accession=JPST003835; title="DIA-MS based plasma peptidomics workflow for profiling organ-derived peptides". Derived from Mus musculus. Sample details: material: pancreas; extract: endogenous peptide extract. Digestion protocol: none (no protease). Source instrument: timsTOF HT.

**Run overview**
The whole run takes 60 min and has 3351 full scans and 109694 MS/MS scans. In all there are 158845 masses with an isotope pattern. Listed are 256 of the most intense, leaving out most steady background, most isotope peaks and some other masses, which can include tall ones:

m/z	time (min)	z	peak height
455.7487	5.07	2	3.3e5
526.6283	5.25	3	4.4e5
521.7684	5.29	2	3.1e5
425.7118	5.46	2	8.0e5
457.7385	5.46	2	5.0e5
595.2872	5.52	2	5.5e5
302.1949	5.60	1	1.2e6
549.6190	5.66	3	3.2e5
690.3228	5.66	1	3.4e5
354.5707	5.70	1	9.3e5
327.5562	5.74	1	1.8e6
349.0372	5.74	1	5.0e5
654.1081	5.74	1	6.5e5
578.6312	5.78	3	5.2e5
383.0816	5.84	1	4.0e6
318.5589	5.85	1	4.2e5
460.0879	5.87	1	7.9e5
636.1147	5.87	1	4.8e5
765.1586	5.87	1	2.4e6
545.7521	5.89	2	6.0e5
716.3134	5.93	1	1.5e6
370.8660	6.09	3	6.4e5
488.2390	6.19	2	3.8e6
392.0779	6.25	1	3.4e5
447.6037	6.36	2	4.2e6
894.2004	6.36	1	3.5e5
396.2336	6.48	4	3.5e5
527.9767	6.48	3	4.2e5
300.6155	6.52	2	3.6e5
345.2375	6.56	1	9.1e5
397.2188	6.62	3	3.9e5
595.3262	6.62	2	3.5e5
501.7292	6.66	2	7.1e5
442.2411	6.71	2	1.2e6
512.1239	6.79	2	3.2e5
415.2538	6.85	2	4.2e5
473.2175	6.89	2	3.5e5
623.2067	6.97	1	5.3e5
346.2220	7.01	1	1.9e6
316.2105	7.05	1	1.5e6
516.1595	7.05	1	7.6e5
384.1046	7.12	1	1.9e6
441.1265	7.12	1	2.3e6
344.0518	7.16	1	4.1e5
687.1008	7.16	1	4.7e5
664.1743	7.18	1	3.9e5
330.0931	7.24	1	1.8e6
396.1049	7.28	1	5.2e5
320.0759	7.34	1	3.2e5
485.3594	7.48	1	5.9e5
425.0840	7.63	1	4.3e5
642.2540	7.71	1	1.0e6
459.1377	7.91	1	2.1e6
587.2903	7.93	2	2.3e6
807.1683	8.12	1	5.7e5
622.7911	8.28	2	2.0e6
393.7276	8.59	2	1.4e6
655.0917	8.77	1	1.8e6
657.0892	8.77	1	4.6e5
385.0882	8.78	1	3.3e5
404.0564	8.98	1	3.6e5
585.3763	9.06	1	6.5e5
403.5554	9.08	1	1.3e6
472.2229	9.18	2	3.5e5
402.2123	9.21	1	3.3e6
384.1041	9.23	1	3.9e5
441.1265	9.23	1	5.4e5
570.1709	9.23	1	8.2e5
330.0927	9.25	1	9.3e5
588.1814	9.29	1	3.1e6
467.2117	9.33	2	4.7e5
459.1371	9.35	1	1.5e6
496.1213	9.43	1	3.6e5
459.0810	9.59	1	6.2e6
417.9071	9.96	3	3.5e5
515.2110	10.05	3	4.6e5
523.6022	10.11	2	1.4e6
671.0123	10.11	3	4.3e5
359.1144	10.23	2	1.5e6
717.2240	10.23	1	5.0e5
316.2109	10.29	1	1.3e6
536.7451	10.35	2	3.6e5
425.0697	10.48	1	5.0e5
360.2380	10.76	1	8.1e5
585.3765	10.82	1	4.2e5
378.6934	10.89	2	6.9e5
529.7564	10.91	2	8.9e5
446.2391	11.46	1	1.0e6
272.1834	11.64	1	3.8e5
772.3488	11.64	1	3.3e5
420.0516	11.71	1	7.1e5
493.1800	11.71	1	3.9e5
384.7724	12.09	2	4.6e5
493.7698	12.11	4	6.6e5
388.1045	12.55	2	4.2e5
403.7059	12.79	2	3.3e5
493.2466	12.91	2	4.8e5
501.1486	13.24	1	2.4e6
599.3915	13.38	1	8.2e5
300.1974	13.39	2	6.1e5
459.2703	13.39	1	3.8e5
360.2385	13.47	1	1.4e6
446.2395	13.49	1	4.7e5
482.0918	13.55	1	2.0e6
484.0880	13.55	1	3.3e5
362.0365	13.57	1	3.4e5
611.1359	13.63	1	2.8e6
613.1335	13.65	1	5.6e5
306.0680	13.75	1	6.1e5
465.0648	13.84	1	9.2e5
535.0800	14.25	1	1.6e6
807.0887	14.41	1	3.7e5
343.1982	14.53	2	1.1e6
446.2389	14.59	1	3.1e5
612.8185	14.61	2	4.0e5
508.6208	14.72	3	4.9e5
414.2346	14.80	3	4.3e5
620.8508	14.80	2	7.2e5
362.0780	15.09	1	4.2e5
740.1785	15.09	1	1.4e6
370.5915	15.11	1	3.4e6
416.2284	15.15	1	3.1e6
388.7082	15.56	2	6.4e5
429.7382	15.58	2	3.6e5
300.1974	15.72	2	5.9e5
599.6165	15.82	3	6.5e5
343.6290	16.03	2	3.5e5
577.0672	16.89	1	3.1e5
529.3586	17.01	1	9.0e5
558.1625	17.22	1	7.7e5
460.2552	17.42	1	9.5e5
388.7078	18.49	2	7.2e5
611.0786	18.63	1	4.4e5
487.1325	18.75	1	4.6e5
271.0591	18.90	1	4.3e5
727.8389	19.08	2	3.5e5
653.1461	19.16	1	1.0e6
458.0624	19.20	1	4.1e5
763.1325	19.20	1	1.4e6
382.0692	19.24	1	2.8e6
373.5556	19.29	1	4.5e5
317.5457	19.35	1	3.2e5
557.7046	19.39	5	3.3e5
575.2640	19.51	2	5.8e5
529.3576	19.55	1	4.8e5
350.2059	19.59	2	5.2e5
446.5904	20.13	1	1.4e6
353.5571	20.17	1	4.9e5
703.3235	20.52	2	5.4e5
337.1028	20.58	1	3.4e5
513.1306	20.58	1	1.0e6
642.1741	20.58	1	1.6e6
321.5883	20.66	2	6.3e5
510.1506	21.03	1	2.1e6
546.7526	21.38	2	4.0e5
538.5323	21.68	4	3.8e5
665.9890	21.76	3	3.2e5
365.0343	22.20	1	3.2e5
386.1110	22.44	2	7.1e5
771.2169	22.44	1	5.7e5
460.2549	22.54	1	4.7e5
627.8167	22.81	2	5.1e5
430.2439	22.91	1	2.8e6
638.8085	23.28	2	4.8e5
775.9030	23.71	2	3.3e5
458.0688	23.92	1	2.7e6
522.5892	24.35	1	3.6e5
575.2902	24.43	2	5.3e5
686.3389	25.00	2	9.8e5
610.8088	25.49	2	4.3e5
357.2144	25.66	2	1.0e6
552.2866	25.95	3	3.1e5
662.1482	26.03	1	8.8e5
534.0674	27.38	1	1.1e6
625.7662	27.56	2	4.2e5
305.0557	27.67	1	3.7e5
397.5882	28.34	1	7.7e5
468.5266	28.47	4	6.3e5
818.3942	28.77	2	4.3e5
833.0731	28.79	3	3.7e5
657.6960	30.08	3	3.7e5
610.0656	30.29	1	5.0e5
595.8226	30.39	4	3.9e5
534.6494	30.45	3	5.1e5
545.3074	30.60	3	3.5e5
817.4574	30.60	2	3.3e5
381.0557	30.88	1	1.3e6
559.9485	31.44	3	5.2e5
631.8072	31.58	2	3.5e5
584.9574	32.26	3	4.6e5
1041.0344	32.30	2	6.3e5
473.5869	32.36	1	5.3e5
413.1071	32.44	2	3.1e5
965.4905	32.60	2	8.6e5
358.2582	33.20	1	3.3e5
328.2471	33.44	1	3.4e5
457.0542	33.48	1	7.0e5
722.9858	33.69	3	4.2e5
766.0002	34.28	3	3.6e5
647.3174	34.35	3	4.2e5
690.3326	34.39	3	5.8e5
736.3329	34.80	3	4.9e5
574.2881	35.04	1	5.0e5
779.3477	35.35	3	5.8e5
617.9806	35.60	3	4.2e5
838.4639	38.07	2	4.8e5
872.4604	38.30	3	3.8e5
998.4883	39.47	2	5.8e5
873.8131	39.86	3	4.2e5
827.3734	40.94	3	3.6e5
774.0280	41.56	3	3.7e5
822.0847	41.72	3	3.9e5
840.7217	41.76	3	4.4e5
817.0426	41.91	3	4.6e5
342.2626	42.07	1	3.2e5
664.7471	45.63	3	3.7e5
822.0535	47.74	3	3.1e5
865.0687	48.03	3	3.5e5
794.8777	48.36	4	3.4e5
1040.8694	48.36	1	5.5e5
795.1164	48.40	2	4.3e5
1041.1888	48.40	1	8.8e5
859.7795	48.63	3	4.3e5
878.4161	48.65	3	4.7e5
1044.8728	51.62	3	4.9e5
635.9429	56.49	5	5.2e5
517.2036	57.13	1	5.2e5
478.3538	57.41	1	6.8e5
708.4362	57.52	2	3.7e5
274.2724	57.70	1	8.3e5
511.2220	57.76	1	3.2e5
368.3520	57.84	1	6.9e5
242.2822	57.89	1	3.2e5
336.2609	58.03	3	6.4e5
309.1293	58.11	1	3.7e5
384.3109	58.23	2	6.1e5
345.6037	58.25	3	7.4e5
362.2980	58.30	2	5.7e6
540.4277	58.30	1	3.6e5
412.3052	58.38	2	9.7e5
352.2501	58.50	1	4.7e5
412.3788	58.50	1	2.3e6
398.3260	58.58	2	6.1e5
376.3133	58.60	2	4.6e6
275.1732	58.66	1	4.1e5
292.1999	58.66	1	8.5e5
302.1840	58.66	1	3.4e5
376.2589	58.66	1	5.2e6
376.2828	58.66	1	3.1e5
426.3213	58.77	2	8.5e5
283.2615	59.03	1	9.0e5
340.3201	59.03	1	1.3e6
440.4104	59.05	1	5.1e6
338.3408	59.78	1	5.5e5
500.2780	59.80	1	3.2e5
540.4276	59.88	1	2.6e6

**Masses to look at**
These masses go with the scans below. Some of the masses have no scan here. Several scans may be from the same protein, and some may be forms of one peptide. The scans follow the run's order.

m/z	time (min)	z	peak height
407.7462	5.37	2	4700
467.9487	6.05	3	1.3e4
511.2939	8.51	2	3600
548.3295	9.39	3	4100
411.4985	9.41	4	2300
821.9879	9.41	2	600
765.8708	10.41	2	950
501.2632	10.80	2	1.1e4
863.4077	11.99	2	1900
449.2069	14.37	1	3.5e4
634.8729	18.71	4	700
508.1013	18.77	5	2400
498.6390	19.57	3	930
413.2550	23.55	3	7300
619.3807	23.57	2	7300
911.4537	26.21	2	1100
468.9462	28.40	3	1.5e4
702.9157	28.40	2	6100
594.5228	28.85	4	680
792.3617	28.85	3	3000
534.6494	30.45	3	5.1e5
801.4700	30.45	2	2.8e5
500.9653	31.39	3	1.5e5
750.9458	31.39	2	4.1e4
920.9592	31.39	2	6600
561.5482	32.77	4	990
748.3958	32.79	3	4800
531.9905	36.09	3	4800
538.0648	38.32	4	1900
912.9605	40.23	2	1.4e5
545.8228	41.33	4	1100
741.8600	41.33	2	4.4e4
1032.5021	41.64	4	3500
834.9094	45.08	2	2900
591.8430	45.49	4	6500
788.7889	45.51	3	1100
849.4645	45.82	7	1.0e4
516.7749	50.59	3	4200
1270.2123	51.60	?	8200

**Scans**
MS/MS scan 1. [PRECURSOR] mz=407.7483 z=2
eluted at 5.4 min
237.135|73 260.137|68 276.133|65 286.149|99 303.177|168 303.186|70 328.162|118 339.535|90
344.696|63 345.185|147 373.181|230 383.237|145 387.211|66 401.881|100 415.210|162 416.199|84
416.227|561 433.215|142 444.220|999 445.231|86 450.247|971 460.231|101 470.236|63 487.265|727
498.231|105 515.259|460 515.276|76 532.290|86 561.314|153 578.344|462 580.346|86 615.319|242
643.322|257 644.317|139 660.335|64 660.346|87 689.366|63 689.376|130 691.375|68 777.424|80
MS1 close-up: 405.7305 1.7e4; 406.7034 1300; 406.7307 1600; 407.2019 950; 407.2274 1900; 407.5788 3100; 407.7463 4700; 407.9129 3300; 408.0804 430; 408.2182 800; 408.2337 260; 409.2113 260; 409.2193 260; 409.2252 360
Annotation: none
Putative IDs: no confident match
Part of the spectrum fits: RESAAQKFQR [z=3] - b(2) 286.149, y(2) 303.177, b(3) 373.181, b(4) 444.220, y(3) 450.247, b(5) 515.259, y(4) 578.344

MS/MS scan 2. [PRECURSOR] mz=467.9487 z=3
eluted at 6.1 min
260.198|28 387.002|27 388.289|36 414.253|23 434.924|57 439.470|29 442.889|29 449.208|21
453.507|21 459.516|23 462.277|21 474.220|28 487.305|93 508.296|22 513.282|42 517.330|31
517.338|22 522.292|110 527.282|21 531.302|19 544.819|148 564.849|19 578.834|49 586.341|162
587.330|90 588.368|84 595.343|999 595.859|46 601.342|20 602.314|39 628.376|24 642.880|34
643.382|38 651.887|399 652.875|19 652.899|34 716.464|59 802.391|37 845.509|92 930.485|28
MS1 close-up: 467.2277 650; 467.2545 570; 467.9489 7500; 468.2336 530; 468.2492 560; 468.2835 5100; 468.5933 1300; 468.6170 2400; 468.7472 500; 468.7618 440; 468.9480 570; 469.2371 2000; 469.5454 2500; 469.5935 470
Annotation: [(260.198, "y(2) +LK"), (388.289, "y(3) +K"), (517.338, "y(4) +E"), (588.368, "y(5) +A"), (716.464, "y(6) +K"), (845.509, "y(7) +E"), (487.305, "y(8)^2 +K"), (544.819, "y(9)^2 +D"), (595.343, "y(10)^2 +T"), (651.887, "y(11)^2 +I"), (434.924, "y(11)^3"), (628.376, "b(11)^2"), (414.253, "y(7)-18^2"), (586.341, "y(10)-18^2"), (642.880, "y(11)-18^2"), (643.382, "y(11)-17^2"), (462.277, "p-17^3"), (474.220, "int(TDKE)")]
Putative IDs: {"VITDKEKAEKLK": "firm"}

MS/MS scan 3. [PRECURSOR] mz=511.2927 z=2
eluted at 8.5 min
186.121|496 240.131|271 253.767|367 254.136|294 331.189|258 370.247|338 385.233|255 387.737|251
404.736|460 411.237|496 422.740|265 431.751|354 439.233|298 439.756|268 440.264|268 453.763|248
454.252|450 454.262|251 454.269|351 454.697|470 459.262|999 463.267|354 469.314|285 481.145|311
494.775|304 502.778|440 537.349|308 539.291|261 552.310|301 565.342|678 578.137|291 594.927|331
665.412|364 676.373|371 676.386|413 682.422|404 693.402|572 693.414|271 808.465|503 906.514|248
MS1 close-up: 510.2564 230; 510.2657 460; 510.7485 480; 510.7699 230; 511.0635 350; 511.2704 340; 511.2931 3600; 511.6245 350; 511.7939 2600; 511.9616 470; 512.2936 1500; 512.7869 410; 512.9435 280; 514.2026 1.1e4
Annotation: [(439.233, "y(4)"), (552.310, "y(5) +I"), (808.465, "y(7) +QK"), (404.736, "y(7)^2"), (454.269, "y(8)^2 +V"), (682.422, "b(6)"), (385.233, "b(7)^2 +S"), (906.514, "b(8) +H"), (453.763, "b(8)^2"), (565.342, "b(5)-18"), (186.121, "a(2)"), (502.778, "p-17^2"), (469.314, "int(VQKI)"), (454.262, "b(8)^2 M+1")]
Putative IDs: {"NVQKIVSHP": "firm"}

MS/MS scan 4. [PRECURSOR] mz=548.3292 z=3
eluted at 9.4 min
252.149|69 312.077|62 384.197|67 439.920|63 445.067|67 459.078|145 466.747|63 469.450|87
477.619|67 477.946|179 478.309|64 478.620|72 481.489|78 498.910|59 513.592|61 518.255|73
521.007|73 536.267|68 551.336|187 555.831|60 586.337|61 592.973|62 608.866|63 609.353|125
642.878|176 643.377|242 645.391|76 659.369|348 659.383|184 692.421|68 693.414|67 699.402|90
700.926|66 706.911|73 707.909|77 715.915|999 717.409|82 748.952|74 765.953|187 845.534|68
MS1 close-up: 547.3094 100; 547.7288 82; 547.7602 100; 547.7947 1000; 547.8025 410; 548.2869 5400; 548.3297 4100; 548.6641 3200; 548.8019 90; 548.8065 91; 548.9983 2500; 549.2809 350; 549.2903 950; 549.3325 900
Annotation: [(645.391, "y(5)"), (551.336, "y(9)^2"), (659.369, "y(11)^2 +TD"), (715.915, "y(12)^2 +I"), (748.952, "b(13)^2"), (699.402, "y(6)-17"), (706.911, "y(12)-18^2")]
Putative IDs: {"LVITDKEKAEKLKQ": "good"}

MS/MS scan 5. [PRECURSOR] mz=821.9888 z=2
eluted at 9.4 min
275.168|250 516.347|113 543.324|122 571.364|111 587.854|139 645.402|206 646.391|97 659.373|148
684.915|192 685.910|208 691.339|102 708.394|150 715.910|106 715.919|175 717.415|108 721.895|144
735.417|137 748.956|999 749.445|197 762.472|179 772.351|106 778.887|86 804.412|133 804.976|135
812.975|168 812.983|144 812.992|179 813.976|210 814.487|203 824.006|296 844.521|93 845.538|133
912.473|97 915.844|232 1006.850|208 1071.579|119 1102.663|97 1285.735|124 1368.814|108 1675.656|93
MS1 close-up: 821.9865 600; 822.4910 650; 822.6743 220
Same neutral mass as scan 4, at another charge and at about the same time. Shared peaks include scan 4's b(13)^2, y(5), y(11)^2 and y(12)^2.
Annotation: [(275.168, "y(2) +KQ"), (516.347, "y(4) +KL"), (645.402, "y(5) +E"), (844.521, "y(7) +KA"), (659.373, "y(11)^2"), (715.910, "y(12)^2 +I"), (1368.814, "b(12)"), (684.915, "b(12)^2"), (748.956, "b(13)^2 +K"), (812.983, "p-18^2")]
Putative IDs: {"LVITDKEKAEKLKQ": "firm"}

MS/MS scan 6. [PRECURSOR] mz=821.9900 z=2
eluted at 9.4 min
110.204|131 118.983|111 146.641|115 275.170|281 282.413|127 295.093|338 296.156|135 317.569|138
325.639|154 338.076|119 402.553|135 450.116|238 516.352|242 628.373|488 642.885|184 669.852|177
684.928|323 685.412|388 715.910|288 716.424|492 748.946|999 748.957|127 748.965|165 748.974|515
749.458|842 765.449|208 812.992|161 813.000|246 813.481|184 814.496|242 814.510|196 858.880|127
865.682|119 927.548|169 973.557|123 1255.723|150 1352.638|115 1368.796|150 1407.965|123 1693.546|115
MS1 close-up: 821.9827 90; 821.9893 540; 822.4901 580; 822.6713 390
Same precursor as scan 5 and at about the same time. Recurring here: scan 5's b(12), b(13)^2, y(2), y(4) and y(12)^2.
Annotation: [(275.170, "y(2) +KQ"), (516.352, "y(4) +KL"), (716.424, "y(6) +AE"), (973.557, "y(8) +EK"), (715.910, "y(12)^2"), (765.449, "y(13)^2 +V"), (927.548, "b(8)"), (1255.723, "b(11) +AEK"), (628.373, "b(11)^2"), (1368.796, "b(12) +L"), (748.957, "b(13)^2 +K"), (812.992, "p-18^2"), (813.481, "p-17^2")]
Putative IDs: {"LVITDKEKAEKLKQ": "firm"}

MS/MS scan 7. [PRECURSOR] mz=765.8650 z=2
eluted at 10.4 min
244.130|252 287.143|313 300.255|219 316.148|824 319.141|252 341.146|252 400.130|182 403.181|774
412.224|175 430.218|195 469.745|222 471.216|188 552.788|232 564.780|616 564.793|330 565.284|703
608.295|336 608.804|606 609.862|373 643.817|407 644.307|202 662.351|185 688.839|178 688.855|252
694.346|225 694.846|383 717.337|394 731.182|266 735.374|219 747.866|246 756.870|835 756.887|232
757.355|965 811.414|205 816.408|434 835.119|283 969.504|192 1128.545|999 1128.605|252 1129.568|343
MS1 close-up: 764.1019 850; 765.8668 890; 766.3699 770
Annotation: [(319.141, "y(2) +YH"), (717.337, "y(5) +RQN"), (816.408, "y(6) +V"), (1128.545, "y(9) +PSQ"), (564.780, "y(9)^2"), (608.295, "y(10)^2 +S"), (643.817, "y(11)^2 +A"), (694.346, "y(12)^2 +T"), (316.148, "b(3) +[Acetyl]-TTA"), (403.181, "b(4) +S"), (756.870, "p-18^2"), (757.355, "p-17^2"), (565.284, "y(9)^2 M+1")]
Putative IDs: {"[Acetyl]-TTASPSQVRQNYH": "firm"}

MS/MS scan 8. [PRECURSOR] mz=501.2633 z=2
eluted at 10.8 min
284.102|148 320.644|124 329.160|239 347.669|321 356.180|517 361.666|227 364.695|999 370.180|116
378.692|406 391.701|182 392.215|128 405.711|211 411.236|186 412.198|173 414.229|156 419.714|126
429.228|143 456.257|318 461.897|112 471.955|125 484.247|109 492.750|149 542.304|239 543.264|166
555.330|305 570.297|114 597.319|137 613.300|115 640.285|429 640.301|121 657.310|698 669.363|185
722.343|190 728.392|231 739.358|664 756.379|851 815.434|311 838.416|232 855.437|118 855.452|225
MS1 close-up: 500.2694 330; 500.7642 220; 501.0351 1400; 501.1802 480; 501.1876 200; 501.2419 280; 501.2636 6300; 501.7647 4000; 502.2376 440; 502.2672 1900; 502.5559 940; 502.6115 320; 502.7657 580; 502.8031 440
Annotation: [(815.434, "y(8)"), (429.228, "b(3) +WNK"), (543.264, "b(4) +N"), (657.310, "b(5) +N"), (329.160, "b(5)^2"), (756.379, "b(6) +V"), (378.692, "b(6)^2"), (855.452, "b(7) +V"), (284.102, "b(2)-17"), (412.198, "b(3)-17"), (640.285, "b(5)-17"), (320.644, "b(5)-17^2"), (739.358, "b(6)-17"), (370.180, "b(6)-17^2"), (838.416, "b(7)-17"), (419.714, "b(7)-17^2"), (492.750, "p-17^2"), (456.257, "int(KNNV)")]
Putative IDs: {"WNKNNVVAG": "good"}

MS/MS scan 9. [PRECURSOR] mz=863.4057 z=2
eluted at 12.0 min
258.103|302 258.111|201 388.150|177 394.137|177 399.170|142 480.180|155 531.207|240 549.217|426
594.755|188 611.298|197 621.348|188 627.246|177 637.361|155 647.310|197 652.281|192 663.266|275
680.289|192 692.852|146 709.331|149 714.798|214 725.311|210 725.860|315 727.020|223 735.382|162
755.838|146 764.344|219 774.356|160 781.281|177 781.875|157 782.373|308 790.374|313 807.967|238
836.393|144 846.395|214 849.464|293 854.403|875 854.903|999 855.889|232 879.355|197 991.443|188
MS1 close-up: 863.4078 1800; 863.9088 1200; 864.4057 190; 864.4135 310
Annotation: [(549.217, "y(5)"), (663.266, "y(6) +N"), (991.443, "y(9) +LSQ"), (714.798, "y(13)^2"), (764.344, "y(14)^2 +V"), (621.348, "b(6)"), (735.382, "b(7) +N"), (725.860, "b(14)^2"), (790.374, "b(15)^2 +E"), (258.111, "y(2)-18"), (531.207, "y(5)-18"), (755.838, "y(14)-17^2"), (781.875, "b(15)-17^2"), (854.403, "p-18^2"), (854.903, "p-17^2"), (388.150, "int(NDGT)")]
Putative IDs: {"VVVGEHNLSQNDGTEQ": "good"}

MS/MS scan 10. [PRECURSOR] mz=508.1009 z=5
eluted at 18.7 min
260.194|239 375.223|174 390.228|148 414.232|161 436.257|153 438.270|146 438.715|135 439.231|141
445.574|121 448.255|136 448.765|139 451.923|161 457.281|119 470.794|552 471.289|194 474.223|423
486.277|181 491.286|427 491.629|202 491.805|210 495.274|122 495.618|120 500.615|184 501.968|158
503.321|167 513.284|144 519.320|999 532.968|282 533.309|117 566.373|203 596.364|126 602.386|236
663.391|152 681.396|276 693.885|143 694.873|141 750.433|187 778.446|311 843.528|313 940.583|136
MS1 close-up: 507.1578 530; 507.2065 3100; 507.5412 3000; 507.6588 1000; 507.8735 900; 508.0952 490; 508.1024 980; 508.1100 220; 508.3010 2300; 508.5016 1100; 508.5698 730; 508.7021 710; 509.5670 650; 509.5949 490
Annotation: [(260.194, "y(2) +LK"), (375.223, "y(3) +D"), (503.321, "y(4) +K"), (602.386, "y(5) +V"), (843.528, "y(8) +GLA"), (940.583, "y(9) +P"), (470.794, "y(9)^2"), (519.320, "y(10)^2 +P"), (474.223, "b(4)"), (693.885, "b(12)^2"), (750.433, "b(13)^2 +L"), (500.615, "b(13)^3"), (532.968, "b(14)^3 +P"), (513.284, "b(9)-18^2"), (414.232, "int(AVKD)"), (436.257, "int(PPGLA)"), (438.270, "int(PGLAV)")]
Putative IDs: {"TDKEKAEKLKQSLPPGLAVKDLK": "good"}

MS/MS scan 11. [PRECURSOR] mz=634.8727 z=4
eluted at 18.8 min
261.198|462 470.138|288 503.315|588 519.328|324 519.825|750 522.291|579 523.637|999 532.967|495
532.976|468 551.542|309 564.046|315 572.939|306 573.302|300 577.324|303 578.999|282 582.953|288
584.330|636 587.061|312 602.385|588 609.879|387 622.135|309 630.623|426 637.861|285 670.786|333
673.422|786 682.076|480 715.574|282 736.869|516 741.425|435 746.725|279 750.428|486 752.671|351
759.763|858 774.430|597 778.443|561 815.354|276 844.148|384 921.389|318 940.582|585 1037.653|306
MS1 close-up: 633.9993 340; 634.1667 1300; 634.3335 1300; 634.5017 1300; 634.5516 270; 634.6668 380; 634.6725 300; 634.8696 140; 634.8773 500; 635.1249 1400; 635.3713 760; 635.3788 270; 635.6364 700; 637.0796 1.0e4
The same neutral mass as scan 10, at another charge and at about the same time. Shared peaks include that scan's b(13)^2, b(14)^3, y(4), y(5), y(9) and y(10)^2.
Annotation: [(503.315, "y(4)"), (602.385, "y(5) +V"), (673.422, "y(6) +A"), (940.582, "y(9) +PGL"), (1037.653, "y(10) +P"), (519.328, "y(10)^2"), (522.291, "b(9)^2"), (750.428, "b(13)^2"), (532.967, "b(14)^3 +P"), (584.330, "b(16)^3 +PG"), (759.763, "b(21)^3"), (577.324, "b(10)-18^2"), (741.425, "b(13)-18^2"), (630.623, "p-17^4")]
Putative IDs: {"TDKEKAEKLKQSLPPGLAVKDLK": "good"}

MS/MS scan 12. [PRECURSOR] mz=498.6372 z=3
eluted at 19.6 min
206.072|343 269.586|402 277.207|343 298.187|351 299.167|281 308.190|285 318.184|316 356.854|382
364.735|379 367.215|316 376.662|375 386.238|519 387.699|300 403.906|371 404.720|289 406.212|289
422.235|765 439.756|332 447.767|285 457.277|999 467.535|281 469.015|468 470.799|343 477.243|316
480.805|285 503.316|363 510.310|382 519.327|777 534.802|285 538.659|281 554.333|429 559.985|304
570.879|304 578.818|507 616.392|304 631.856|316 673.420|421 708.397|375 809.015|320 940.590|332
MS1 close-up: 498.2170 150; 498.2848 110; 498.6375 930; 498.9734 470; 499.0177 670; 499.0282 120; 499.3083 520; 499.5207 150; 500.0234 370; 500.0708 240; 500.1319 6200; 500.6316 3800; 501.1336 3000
Relative to scan 11, this peptide measures about 1042.57 Da lighter. Shared peaks include that scan's y(4), y(6), y(9) and y(10)^2.
Annotation: [(503.316, "y(4)"), (673.420, "y(6) +AV"), (940.590, "y(9) +PGL"), (470.799, "y(9)^2"), (519.327, "y(10)^2 +P"), (457.277, "b(4)"), (554.333, "b(5) +P"), (708.397, "b(7) +PG"), (510.310, "y(10)-18^2")]
Putative IDs: {"KQSLPPGLAVKDLK": "good"}

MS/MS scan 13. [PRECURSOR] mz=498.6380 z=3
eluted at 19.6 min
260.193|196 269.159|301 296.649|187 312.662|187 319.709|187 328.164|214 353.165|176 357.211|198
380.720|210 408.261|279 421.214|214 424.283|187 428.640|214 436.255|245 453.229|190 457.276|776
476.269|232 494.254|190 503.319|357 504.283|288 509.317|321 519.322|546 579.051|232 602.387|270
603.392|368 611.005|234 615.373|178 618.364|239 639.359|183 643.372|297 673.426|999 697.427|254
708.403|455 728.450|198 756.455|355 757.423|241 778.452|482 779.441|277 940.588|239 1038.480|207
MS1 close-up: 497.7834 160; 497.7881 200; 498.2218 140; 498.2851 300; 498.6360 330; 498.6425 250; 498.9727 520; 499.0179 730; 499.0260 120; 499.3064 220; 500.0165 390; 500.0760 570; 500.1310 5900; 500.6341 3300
The same precursor as scan 12 and at about the same time. Shared peaks include scan 12's b(4), b(7), y(4), y(6), y(9) and y(10)^2.
Annotation: [(260.193, "y(2) +LK"), (503.319, "y(4) +KD"), (602.387, "y(5) +V"), (673.426, "y(6) +A"), (940.588, "y(9) +PGL"), (519.322, "y(10)^2 +P"), (457.276, "b(4)"), (708.403, "b(7) +PPG"), (357.211, "y(3)-18"), (269.159, "b(5)-17^2"), (436.255, "int(PPGLA)")]
Putative IDs: {"KQSLPPGLAVKDLK": "firm"}

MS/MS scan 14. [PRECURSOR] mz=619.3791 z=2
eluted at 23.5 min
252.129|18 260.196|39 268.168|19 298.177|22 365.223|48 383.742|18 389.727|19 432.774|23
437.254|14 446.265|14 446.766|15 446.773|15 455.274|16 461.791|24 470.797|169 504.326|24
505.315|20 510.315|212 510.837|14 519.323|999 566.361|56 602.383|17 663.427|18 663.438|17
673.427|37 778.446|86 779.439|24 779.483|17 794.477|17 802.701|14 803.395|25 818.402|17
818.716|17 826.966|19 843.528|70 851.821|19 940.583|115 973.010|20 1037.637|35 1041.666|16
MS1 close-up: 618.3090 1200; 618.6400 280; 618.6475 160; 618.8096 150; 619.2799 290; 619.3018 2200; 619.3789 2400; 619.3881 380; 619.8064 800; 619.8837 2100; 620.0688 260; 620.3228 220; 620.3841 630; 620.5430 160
Against scan 12, the neutral mass is about 256.15 Da lighter. Recurring here: that scan's y(6), y(9), y(9)^2 and y(10)^2. Shifted by that mass: scan 12's b(5) to 298.177 (b(3) here).
Annotation: [(260.196, "y(2) +LK"), (602.383, "y(5) +VKD"), (673.427, "y(6) +A"), (843.528, "y(8) +GL"), (940.583, "y(9) +P"), (470.797, "y(9)^2"), (1037.637, "y(10) +P"), (519.323, "y(10)^2"), (298.177, "b(3) +SLP"), (461.791, "y(9)-18^2"), (510.315, "y(10)-18^2"), (268.168, "int(PGL)")]
Putative IDs: {"SLPPGLAVKDLK": "firm"}

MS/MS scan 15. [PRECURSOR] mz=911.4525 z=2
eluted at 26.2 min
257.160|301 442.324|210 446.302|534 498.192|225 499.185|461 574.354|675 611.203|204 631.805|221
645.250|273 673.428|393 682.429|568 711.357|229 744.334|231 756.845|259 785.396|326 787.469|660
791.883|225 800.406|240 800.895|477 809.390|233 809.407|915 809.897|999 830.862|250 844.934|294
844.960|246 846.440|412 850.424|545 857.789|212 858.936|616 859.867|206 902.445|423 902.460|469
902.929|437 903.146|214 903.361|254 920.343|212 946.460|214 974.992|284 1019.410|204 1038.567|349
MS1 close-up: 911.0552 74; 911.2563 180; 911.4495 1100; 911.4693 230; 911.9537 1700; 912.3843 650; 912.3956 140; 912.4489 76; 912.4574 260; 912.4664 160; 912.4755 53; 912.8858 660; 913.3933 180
Annotation: [(446.302, "y(4)"), (574.354, "y(5) +Q"), (673.428, "y(6) +V"), (787.469, "y(7) +N"), (645.250, "b(6)"), (858.936, "b(15)^2"), (498.192, "b(5)-18"), (499.185, "b(5)-17"), (800.895, "b(14)-17^2"), (850.424, "b(15)-17^2"), (902.445, "p-18^2"), (257.160, "int(QK)")]
Putative IDs: {"QNDGTEQYVNVQKIVS": "good"}

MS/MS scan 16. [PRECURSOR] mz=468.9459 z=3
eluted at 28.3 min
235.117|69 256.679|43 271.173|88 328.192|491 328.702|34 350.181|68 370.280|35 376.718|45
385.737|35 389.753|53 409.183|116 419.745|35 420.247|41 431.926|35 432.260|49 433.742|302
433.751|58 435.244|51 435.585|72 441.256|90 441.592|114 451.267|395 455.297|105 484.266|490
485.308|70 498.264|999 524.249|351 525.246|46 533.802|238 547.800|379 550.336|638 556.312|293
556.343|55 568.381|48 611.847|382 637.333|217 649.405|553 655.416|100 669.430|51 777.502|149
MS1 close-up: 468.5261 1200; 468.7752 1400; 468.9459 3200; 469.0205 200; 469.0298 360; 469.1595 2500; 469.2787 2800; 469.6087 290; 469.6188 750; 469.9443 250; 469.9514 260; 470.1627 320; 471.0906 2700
Annotation: [(350.181, "y(3) +PHP"), (524.249, "y(5) +SS"), (637.333, "y(6) +L"), (455.297, "b(5)"), (568.381, "b(6) +I"), (655.416, "b(7) +S"), (235.117, "y(2)-18")]
Putative IDs: {"VAKVGISLLSSPHP": "good"}

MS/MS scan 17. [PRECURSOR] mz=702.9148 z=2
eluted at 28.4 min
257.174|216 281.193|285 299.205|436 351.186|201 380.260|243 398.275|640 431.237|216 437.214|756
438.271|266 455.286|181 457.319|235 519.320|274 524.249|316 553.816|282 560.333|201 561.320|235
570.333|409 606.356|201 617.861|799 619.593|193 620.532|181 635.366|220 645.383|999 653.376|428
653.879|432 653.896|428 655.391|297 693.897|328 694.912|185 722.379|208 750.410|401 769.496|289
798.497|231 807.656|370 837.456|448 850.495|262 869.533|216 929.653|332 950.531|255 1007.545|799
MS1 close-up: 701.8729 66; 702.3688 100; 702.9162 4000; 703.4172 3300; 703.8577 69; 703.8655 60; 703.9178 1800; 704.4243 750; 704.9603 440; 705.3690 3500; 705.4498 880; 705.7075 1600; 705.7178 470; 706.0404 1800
Annotation: [(437.214, "y(4)"), (524.249, "y(5) +S"), (750.410, "y(7) +LL"), (837.456, "y(8) +S"), (950.531, "y(9) +I"), (1007.545, "y(10) +G"), (553.816, "y(11)^2 +V"), (617.861, "y(12)^2 +K"), (653.376, "y(13)^2 +A"), (299.205, "b(3) +VAK"), (398.275, "b(4) +V"), (645.383, "b(13)^2"), (281.193, "b(3)-18"), (380.260, "b(4)-18"), (438.271, "b(5)-17"), (519.320, "b(11)-18^2"), (693.897, "p-18^2"), (653.879, "y(13)^2 M+1")]
Putative IDs: {"VAKVGISLLSSPHP": "firm"}

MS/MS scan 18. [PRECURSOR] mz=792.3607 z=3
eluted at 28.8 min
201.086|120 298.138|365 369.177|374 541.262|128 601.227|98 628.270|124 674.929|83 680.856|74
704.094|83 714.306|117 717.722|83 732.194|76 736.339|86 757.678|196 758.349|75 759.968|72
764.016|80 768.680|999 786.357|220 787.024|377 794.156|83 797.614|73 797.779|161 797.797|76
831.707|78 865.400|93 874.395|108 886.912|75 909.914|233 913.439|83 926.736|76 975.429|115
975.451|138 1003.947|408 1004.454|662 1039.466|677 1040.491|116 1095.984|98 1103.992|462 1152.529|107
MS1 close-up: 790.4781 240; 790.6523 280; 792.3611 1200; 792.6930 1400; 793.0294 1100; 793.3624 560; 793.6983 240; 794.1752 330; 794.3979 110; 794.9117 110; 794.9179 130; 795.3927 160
Annotation: [(601.227, "y(6)"), (714.306, "y(7) +L"), (874.395, "y(15)^2"), (909.914, "y(16)^2 +A"), (975.429, "y(17)^2 +M"), (1003.947, "y(18)^2 +G"), (1039.466, "y(19)^2 +A"), (1103.992, "y(20)^2 +E"), (1152.529, "y(21)^2 +P"), (768.680, "y(21)^3"), (298.138, "b(3) +APE"), (369.177, "b(4) +A"), (628.270, "b(7) +GMA"), (865.400, "y(15)-18^2"), (1004.454, "b(19)-18^2"), (786.357, "p-18^3"), (201.086, "int(EA)")]
Putative IDs: {"APEAGMAEYLFDKHTLGHGDES": "good"}

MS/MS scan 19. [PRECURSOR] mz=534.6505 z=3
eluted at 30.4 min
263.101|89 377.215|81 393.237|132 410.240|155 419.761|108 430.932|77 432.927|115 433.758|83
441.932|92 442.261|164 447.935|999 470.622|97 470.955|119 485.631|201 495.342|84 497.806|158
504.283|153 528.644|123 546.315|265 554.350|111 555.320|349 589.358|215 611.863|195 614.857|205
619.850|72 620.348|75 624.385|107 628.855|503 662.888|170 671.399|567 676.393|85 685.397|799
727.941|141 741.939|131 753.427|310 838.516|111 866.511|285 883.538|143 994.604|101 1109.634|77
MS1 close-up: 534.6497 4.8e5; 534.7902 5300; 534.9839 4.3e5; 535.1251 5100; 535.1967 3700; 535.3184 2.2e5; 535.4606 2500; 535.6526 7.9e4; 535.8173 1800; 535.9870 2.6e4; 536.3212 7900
Annotation: [(495.342, "b(4)"), (624.385, "b(5) +E"), (753.427, "b(6) +E"), (377.215, "b(6)^2"), (866.511, "b(7) +I"), (433.758, "b(7)^2"), (994.604, "b(8) +K"), (497.806, "b(8)^2"), (1109.634, "b(9) +D"), (555.320, "b(9)^2"), (628.855, "b(10)^2 +F"), (685.397, "b(11)^2 +L"), (741.939, "b(12)^2 +L"), (546.315, "b(9)-18^2"), (619.850, "b(10)-18^2"), (676.393, "b(11)-18^2"), (838.516, "a(7)"), (528.644, "p-18^3"), (263.101, "int(DF)"), (504.283, "int(IKDF)"), (620.348, "b(10)-18^2 M+1")]
Putative IDs: {"PRKIEEIKDFLLT": "firm"}

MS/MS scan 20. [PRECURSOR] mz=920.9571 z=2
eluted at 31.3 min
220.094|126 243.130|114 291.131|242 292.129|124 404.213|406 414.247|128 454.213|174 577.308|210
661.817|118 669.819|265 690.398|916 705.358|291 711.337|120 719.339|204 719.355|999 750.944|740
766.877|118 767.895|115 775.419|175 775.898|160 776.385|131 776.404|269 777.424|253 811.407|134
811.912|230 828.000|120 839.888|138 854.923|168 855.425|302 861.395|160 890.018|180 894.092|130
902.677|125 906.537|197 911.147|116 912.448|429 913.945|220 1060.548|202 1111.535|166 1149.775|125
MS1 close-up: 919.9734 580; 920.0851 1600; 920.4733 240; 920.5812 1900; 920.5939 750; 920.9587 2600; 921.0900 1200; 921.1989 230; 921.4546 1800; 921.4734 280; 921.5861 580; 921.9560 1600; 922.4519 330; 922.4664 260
Annotation: [(220.094, "y(2) +SN"), (291.131, "y(3) +A"), (404.213, "y(4) +I"), (414.247, "b(4)"), (577.308, "b(5) +Y"), (690.398, "b(6) +I"), (777.424, "b(7) +S"), (669.819, "b(11)^2"), (719.355, "b(12)^2 +V"), (775.898, "b(13)^2 +I"), (811.407, "b(14)^2 +A"), (854.923, "b(15)^2 +S"), (766.877, "b(13)-18^2"), (912.448, "p-17^2"), (776.404, "b(13)^2 M+1"), (811.912, "b(14)^2 M+1"), (855.425, "b(15)^2 M+1")]
Putative IDs: {"RVSAYISWM[Oxidation]NNVIASN": "firm"}

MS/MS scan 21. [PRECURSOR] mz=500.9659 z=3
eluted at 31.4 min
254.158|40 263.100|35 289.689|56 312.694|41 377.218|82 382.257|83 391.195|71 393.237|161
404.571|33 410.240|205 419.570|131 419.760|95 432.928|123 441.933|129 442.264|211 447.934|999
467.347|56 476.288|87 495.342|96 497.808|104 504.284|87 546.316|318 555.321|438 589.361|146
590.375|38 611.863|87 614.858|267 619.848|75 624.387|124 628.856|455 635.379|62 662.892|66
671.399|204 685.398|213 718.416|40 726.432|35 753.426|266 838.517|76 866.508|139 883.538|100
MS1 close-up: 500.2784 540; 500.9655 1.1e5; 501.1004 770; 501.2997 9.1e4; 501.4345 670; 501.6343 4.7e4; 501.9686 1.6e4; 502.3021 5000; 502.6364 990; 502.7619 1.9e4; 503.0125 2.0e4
Against scan 19, the neutral mass is about 101.05 Da lighter. Recurring here: scan 19's b(5), b(6), b(6)^2, b(7), b(8)^2, b(9)^2, b(10)^2 and b(11)^2.
Annotation: [(635.379, "y(5)"), (382.257, "b(3) +PRK"), (495.342, "b(4) +I"), (624.387, "b(5) +E"), (312.694, "b(5)^2"), (753.426, "b(6) +E"), (377.218, "b(6)^2"), (866.508, "b(7) +I"), (497.808, "b(8)^2 +K"), (555.321, "b(9)^2 +D"), (628.856, "b(10)^2 +F"), (685.398, "b(11)^2 +L"), (546.316, "b(9)-18^2"), (619.848, "b(10)-18^2"), (467.347, "a(4)"), (838.517, "a(7)"), (504.284, "int(IKDF)")]
Putative IDs: {"PRKIEEIKDFLL": "firm"}

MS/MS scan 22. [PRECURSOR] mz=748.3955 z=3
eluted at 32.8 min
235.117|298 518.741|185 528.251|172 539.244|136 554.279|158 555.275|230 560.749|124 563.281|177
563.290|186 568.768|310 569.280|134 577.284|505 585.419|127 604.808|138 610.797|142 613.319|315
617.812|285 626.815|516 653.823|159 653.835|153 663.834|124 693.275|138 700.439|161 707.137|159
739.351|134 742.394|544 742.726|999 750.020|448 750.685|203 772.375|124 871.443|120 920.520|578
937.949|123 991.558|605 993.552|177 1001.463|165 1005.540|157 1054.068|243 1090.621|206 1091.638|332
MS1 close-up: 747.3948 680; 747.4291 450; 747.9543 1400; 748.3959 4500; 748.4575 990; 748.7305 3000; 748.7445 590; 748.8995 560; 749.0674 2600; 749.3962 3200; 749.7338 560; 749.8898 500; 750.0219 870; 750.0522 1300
Annotation: [(585.419, "y(5)"), (700.439, "y(6) +D"), (920.520, "y(8) +GY"), (991.558, "y(9) +A"), (1090.621, "y(10) +V"), (235.117, "b(2) +HP"), (577.284, "b(9)^2"), (626.815, "b(10)^2 +V"), (772.375, "b(13)^2 +AGY"), (518.741, "b(8)-18^2"), (568.768, "b(9)-17^2"), (617.812, "b(10)-18^2"), (653.823, "b(11)-17^2"), (742.394, "p-18^3"), (742.726, "p-17^3")]
Putative IDs: {"HPYWNKNNVVAGYDIALLR": "good"}

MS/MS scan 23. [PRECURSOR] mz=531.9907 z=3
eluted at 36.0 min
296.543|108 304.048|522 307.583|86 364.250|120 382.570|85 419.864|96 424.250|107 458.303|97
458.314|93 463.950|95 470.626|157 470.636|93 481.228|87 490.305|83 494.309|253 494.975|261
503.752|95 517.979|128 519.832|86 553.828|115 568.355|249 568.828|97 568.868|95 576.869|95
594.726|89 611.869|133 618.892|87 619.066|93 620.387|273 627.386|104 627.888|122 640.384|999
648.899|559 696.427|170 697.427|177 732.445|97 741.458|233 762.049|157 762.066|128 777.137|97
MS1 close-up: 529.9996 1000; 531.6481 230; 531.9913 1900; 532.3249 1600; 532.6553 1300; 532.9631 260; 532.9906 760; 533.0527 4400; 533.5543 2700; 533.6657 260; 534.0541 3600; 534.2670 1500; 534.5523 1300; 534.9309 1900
Annotation: [(458.303, "y(4)"), (364.250, "y(6)^2 +LR"), (576.869, "y(10)^2"), (620.387, "y(11)^2 +S"), (648.899, "y(12)^2 +G"), (470.626, "y(13)^3 +L"), (494.309, "y(14)^3 +A"), (568.828, "b(11)^2"), (519.832, "y(9)-17^2"), (568.355, "y(10)-17^2"), (611.869, "y(11)-17^2"), (640.384, "y(12)-17^2"), (696.427, "y(13)-18^2"), (732.445, "y(14)-17^2")]
Putative IDs: {"[Acetyl]-AALGSPARTLRGLLR": "good"}

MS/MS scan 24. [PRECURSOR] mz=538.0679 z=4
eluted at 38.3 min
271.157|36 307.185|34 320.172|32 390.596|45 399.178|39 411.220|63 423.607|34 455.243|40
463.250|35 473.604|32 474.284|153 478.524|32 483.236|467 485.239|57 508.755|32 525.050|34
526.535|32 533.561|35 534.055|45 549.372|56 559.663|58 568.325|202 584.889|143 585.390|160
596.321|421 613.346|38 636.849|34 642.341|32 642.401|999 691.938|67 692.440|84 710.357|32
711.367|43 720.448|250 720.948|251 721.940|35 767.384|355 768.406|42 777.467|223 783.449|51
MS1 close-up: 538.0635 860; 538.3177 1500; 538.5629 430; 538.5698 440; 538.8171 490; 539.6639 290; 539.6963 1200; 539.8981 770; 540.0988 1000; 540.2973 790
Annotation: [(474.284, "y(3) +WLR"), (549.372, "y(8)^2"), (584.889, "y(9)^2 +A"), (642.401, "y(10)^2 +D"), (691.938, "y(11)^2 +V"), (720.448, "y(12)^2 +G"), (777.467, "y(13)^2 +N"), (320.172, "b(2) +RY"), (483.236, "b(3) +Y"), (596.321, "b(4) +L"), (710.357, "b(5) +N"), (767.384, "b(6) +G"), (455.243, "a(3)"), (568.325, "a(4)"), (533.561, "p-18^4"), (585.390, "y(9)^2 M+1"), (692.440, "y(11)^2 M+1"), (720.948, "y(12)^2 M+1")]
Putative IDs: {"RYYLNGVDALRLKLWLR": "firm"}

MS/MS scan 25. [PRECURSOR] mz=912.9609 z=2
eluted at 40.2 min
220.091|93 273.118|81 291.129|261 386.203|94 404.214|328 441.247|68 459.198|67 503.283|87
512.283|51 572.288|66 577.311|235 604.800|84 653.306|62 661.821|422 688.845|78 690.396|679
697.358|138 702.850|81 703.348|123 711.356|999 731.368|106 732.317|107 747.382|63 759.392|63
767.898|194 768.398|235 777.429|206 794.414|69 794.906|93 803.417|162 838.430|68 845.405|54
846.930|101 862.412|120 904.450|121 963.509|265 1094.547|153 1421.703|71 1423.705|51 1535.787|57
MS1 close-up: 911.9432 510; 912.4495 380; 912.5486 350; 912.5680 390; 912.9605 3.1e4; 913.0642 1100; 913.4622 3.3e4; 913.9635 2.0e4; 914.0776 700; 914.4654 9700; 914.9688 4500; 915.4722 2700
Compared with scan 20, this peptide measures about 15.99 Da lighter. The peaks in common include that scan's b(5), b(6), b(7), y(2), y(3) and y(4). Moved by the same mass, divided by the ion's charge: scan 20's b(11)^2 to 661.821, b(12)^2 to 711.356, b(13)^2 to 767.898, b(14)^2 to 803.417, b(15)^2 to 846.930.
Annotation: [(220.091, "y(2) +SN"), (291.129, "y(3) +A"), (404.214, "y(4) +I"), (503.283, "y(5) +V"), (731.368, "y(7) +NN"), (862.412, "y(8) +M"), (577.311, "b(5)"), (690.396, "b(6) +I"), (777.429, "b(7) +S"), (963.509, "b(8) +W"), (1094.547, "b(9) +M"), (604.800, "b(10)^2 +N"), (661.821, "b(11)^2 +N"), (1421.703, "b(12) +V"), (711.356, "b(12)^2"), (767.898, "b(13)^2 +I"), (803.417, "b(14)^2 +A"), (846.930, "b(15)^2 +S"), (273.118, "y(3)-18"), (386.203, "y(4)-18"), (653.306, "b(11)-17^2"), (759.392, "b(13)-17^2"), (794.414, "b(14)-18^2"), (794.906, "b(14)-17^2"), (904.450, "p-17^2"), (441.247, "int(NNVI)"), (768.398, "b(13)^2 M+1")]
Putative IDs: {"RVSAYISWMNNVIASN": "firm"}

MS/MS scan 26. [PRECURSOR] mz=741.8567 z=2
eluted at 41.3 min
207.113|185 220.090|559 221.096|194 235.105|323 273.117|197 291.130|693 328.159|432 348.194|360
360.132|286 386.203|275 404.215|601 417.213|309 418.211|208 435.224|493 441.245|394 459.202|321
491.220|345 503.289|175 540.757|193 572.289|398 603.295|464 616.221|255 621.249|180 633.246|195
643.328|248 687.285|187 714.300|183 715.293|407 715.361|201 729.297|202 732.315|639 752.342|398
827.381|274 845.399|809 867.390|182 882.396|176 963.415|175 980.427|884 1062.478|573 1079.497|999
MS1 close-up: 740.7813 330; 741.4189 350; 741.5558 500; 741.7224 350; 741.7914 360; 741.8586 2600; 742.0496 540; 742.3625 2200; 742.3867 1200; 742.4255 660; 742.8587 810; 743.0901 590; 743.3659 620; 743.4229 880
Compared with scan 25, this peptide measures about 342.21 Da lighter. Shared peaks include scan 25's y(2), y(3), y(4) and y(5). Moved by the same mass: that scan's b(5) to 235.105 (b(2) here), b(6) to 348.194 (b(3) here), b(7) to 435.224 (b(4) here), b(9) to 752.342 (b(6) here), b(12) to 1079.497 (b(9) here).
Annotation: [(220.090, "y(2) +SN"), (291.130, "y(3) +A"), (404.215, "y(4) +I"), (503.289, "y(5) +V"), (235.105, "b(2) +AY"), (348.194, "b(3) +I"), (435.224, "b(4) +S"), (752.342, "b(6) +WM"), (980.427, "b(8) +NN"), (1079.497, "b(9) +V"), (273.117, "y(3)-18"), (386.203, "y(4)-18"), (417.213, "b(4)-18"), (603.295, "b(5)-18"), (963.415, "b(8)-17"), (1062.478, "b(9)-17"), (207.113, "a(2)"), (328.159, "int(NNV)"), (360.132, "int(MNN)"), (441.245, "int(NNVI)"), (459.202, "int(MNNV)")]
Putative IDs: {"AYISWMNNVIASN": "firm"}

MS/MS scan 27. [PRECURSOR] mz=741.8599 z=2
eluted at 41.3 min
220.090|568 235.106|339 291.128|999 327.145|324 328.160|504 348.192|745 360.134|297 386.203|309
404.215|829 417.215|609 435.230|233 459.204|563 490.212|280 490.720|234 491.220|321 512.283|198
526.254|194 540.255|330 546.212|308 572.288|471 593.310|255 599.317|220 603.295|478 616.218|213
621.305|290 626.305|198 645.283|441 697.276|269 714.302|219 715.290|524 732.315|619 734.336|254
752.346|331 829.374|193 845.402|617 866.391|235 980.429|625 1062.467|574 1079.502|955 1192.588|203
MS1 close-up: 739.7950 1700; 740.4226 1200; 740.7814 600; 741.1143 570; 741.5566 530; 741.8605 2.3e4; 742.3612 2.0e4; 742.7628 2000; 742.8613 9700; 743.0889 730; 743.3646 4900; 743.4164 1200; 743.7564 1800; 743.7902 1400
The same precursor as scan 26 and at about the same time. Recurring here: that scan's b(3), b(4), b(6), b(8), b(9), y(2), y(3) and y(4).
Annotation: [(220.090, "y(2) +SN"), (291.128, "y(3) +A"), (404.215, "y(4) +I"), (235.106, "b(2) +AY"), (348.192, "b(3) +I"), (435.230, "b(4) +S"), (621.305, "b(5) +W"), (752.346, "b(6) +M"), (866.391, "b(7) +N"), (980.429, "b(8) +N"), (1079.502, "b(9) +V"), (1192.588, "b(10) +I"), (386.203, "y(4)-18"), (599.317, "y(6)-18"), (417.215, "b(4)-18"), (603.295, "b(5)-18"), (734.336, "b(6)-18"), (1062.467, "b(9)-17"), (593.310, "a(5)"), (328.160, "int(NNV)"), (360.134, "int(MNN)"), (459.204, "int(MNNV)"), (546.212, "int(WMNN)")]
Putative IDs: {"AYISWMNNVIASN": "firm"}

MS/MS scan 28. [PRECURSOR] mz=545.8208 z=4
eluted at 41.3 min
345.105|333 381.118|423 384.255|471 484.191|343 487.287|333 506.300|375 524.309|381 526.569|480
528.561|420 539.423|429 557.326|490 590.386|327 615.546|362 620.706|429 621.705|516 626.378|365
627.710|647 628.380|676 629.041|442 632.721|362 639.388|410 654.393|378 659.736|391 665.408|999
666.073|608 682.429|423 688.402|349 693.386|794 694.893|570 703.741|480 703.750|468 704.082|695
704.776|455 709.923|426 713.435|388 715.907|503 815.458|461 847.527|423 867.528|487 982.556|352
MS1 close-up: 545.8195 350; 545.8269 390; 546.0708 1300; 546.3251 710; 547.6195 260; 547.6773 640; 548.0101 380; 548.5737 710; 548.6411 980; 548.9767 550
Annotation: [(487.287, "y(5)"), (815.458, "y(8) +AEK"), (693.386, "y(13)^2"), (627.710, "y(17)^3"), (665.408, "y(18)^3 +L"), (703.750, "y(19)^3 +D"), (682.429, "b(6)"), (688.402, "b(19)^3"), (639.388, "b(11)-17^2"), (709.923, "b(13)-18^2"), (704.082, "y(19)^3 M+1")]
Putative IDs: {"ADLIRLIEELKAAEKGKPSV": "good"}

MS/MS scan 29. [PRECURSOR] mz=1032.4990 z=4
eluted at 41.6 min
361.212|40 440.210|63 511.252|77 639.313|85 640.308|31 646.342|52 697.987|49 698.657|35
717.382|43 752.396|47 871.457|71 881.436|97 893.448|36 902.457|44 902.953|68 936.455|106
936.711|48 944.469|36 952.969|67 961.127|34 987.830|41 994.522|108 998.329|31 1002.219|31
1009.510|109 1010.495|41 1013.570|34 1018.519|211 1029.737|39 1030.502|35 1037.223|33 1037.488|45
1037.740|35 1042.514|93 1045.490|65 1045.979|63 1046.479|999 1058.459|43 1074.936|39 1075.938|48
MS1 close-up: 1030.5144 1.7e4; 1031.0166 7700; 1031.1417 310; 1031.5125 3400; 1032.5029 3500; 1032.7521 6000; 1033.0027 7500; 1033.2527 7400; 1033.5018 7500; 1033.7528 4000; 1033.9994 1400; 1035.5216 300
Annotation: none
Putative IDs: unknown

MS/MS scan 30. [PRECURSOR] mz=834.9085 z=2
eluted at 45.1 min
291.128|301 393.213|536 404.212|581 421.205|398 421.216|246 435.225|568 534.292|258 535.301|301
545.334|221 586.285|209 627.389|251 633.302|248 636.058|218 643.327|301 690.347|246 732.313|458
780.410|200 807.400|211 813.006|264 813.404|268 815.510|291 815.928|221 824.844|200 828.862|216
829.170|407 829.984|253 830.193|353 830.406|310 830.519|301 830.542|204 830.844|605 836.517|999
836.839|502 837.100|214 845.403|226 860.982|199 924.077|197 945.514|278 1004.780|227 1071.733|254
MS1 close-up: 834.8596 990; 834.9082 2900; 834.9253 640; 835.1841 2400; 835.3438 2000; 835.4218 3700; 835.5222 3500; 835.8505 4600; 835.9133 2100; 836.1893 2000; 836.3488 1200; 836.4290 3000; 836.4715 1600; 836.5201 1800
Against scan 25, the neutral mass is about 156.10 Da lighter. The peaks in common include scan 25's y(3) and y(4). Moved by the same mass: that scan's b(5) to 421.205 (b(4) here), b(6) to 534.292 (b(5) here), b(8) to 807.400 (b(7) here).
Annotation: [(291.128, "y(3) +ASN"), (404.212, "y(4) +I"), (421.205, "b(4)"), (534.292, "b(5) +I"), (807.400, "b(7) +SW"), (393.213, "a(4)")]
Putative IDs: {"VSAYISWMNNVIASN": "good"}

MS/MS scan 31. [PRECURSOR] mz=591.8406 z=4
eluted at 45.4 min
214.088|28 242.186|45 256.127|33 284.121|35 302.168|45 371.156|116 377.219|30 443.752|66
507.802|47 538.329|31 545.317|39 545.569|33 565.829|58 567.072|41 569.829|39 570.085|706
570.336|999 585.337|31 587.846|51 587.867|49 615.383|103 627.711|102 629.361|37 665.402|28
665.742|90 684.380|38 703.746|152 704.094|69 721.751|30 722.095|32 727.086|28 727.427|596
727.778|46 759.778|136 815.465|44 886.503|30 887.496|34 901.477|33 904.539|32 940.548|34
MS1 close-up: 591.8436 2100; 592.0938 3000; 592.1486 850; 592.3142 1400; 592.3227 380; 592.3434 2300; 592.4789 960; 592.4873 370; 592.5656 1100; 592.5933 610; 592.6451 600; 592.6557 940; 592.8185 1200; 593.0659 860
Against scan 28, the neutral mass is about 184.08 Da heavier. The peaks in common include scan 28's y(8), y(17)^3, y(18)^3 and y(19)^3.
Annotation: [(302.168, "y(3) +PSV"), (615.383, "y(6) +KGK"), (815.465, "y(8) +AE"), (886.503, "y(9) +A"), (443.752, "y(9)^2"), (507.802, "y(10)^2 +K"), (627.711, "y(17)^3"), (665.402, "y(18)^3 +L"), (703.746, "y(19)^3 +D"), (727.427, "y(20)^3 +A"), (759.778, "y(21)^3 +P"), (570.085, "y(21)^4"), (256.127, "b(3) +SPA"), (371.156, "b(4) +D"), (377.219, "b(7)^2 +LIR"), (684.380, "y(13)-18^2"), (570.336, "y(21)^4 M+1")]
Putative IDs: {"SPADLIRLIEELKAAEKGKPSV": "firm"}

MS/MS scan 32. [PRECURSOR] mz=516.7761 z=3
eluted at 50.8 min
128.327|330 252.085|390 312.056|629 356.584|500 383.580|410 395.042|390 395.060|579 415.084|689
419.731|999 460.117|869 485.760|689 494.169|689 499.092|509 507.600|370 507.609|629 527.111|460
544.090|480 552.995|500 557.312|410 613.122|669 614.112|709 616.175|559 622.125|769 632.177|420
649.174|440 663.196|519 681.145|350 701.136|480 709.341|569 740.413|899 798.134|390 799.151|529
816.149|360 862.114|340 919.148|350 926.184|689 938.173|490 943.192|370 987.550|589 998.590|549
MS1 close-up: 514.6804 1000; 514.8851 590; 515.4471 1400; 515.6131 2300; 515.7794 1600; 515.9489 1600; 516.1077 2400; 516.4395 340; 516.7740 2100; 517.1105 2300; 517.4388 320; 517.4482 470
Annotation: none
Putative IDs: unknown

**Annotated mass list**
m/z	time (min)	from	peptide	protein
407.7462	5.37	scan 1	unknown	-
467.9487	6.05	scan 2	VITDKEKAEKLK	Rpl38
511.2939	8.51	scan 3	NVQKIVSHP	Cela1
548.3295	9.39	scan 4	LVITDKEKAEKLKQ	Rpl38
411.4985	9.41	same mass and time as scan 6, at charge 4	LVITDKEKAEKLKQ	Rpl38
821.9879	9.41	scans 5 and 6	LVITDKEKAEKLKQ	Rpl38
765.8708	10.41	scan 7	[Acetyl]-TTASPSQVRQNYH	Fth1
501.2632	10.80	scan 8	WNKNNVVAG	Cela1
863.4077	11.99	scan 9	VVVGEHNLSQNDGTEQ	Cela1
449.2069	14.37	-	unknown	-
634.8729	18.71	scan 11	TDKEKAEKLKQSLPPGLAVKDLK	Rpl38
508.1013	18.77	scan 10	TDKEKAEKLKQSLPPGLAVKDLK	Rpl38
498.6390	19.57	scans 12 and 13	KQSLPPGLAVKDLK	Rpl38
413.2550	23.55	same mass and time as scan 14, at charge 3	SLPPGLAVKDLK	Rpl38
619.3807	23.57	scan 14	SLPPGLAVKDLK	Rpl38
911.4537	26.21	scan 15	QNDGTEQYVNVQKIVS	Cela1
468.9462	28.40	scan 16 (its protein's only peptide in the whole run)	VAKVGISLLSSPHP	Tmem14c (rests on one peptide)
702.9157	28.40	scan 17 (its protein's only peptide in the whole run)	VAKVGISLLSSPHP	Tmem14c (rests on one peptide)
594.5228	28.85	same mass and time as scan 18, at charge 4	APEAGMAEYLFDKHTLGHGDES	Fth1
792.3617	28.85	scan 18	APEAGMAEYLFDKHTLGHGDES	Fth1
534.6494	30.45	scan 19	PRKIEEIKDFLLT	Rpl38
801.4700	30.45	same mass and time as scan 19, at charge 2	PRKIEEIKDFLLT	Rpl38
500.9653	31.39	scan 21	PRKIEEIKDFLL	Rpl38
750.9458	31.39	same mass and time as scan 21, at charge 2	PRKIEEIKDFLL	Rpl38
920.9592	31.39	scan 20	RVSAYISWM[Oxidation]NNVIASN	Cela1
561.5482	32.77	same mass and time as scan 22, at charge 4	HPYWNKNNVVAGYDIALLR	Cela1
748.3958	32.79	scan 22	HPYWNKNNVVAGYDIALLR	Cela1
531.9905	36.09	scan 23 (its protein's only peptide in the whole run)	[Acetyl]-AALGSPARTLRGLLR	Fmc1 (rests on one peptide)
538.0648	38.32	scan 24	RYYLNGVDALRLKLWLR	Naa30
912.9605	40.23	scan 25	RVSAYISWMNNVIASN	Cela1
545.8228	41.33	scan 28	ADLIRLIEELKAAEKGKPSV	Os9
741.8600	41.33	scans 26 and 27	AYISWMNNVIASN	Cela1
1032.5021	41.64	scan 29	unknown	-
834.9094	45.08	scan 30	VSAYISWMNNVIASN	Cela1
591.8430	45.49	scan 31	SPADLIRLIEELKAAEKGKPSV	Os9
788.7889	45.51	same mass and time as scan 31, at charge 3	SPADLIRLIEELKAAEKGKPSV	Os9
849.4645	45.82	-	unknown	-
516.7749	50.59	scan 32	unknown	-
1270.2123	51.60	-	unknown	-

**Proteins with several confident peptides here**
- Scans 2, 4, 5, 6, 10, 11, 12, 13, 14, 19 and 21: 7 peptides of Large ribosomal subunit protein eL38 (Rpl38, Q9JJI8). These scans cover residues 2-14 and 45-70 of its 70 residues.
- Scans 3, 8, 9, 15, 20, 22, 25, 26, 27 and 30: 8 peptides of Chymotrypsin-like elastase family member 1 (Cela1, Q91X79). These scans cover residues 81-124 and 251-266 of its 266 residues.
- Scans 7 and 18: 2 peptides of Ferritin heavy chain (Fth1, P09528). These scans cover residues 2-14 and 161-182 of its 182 residues.
- Scans 28 and 31: 2 peptides of Protein OS-9 (Os9, Q8K2C7). These scans cover residues 360-381 of its 672 residues.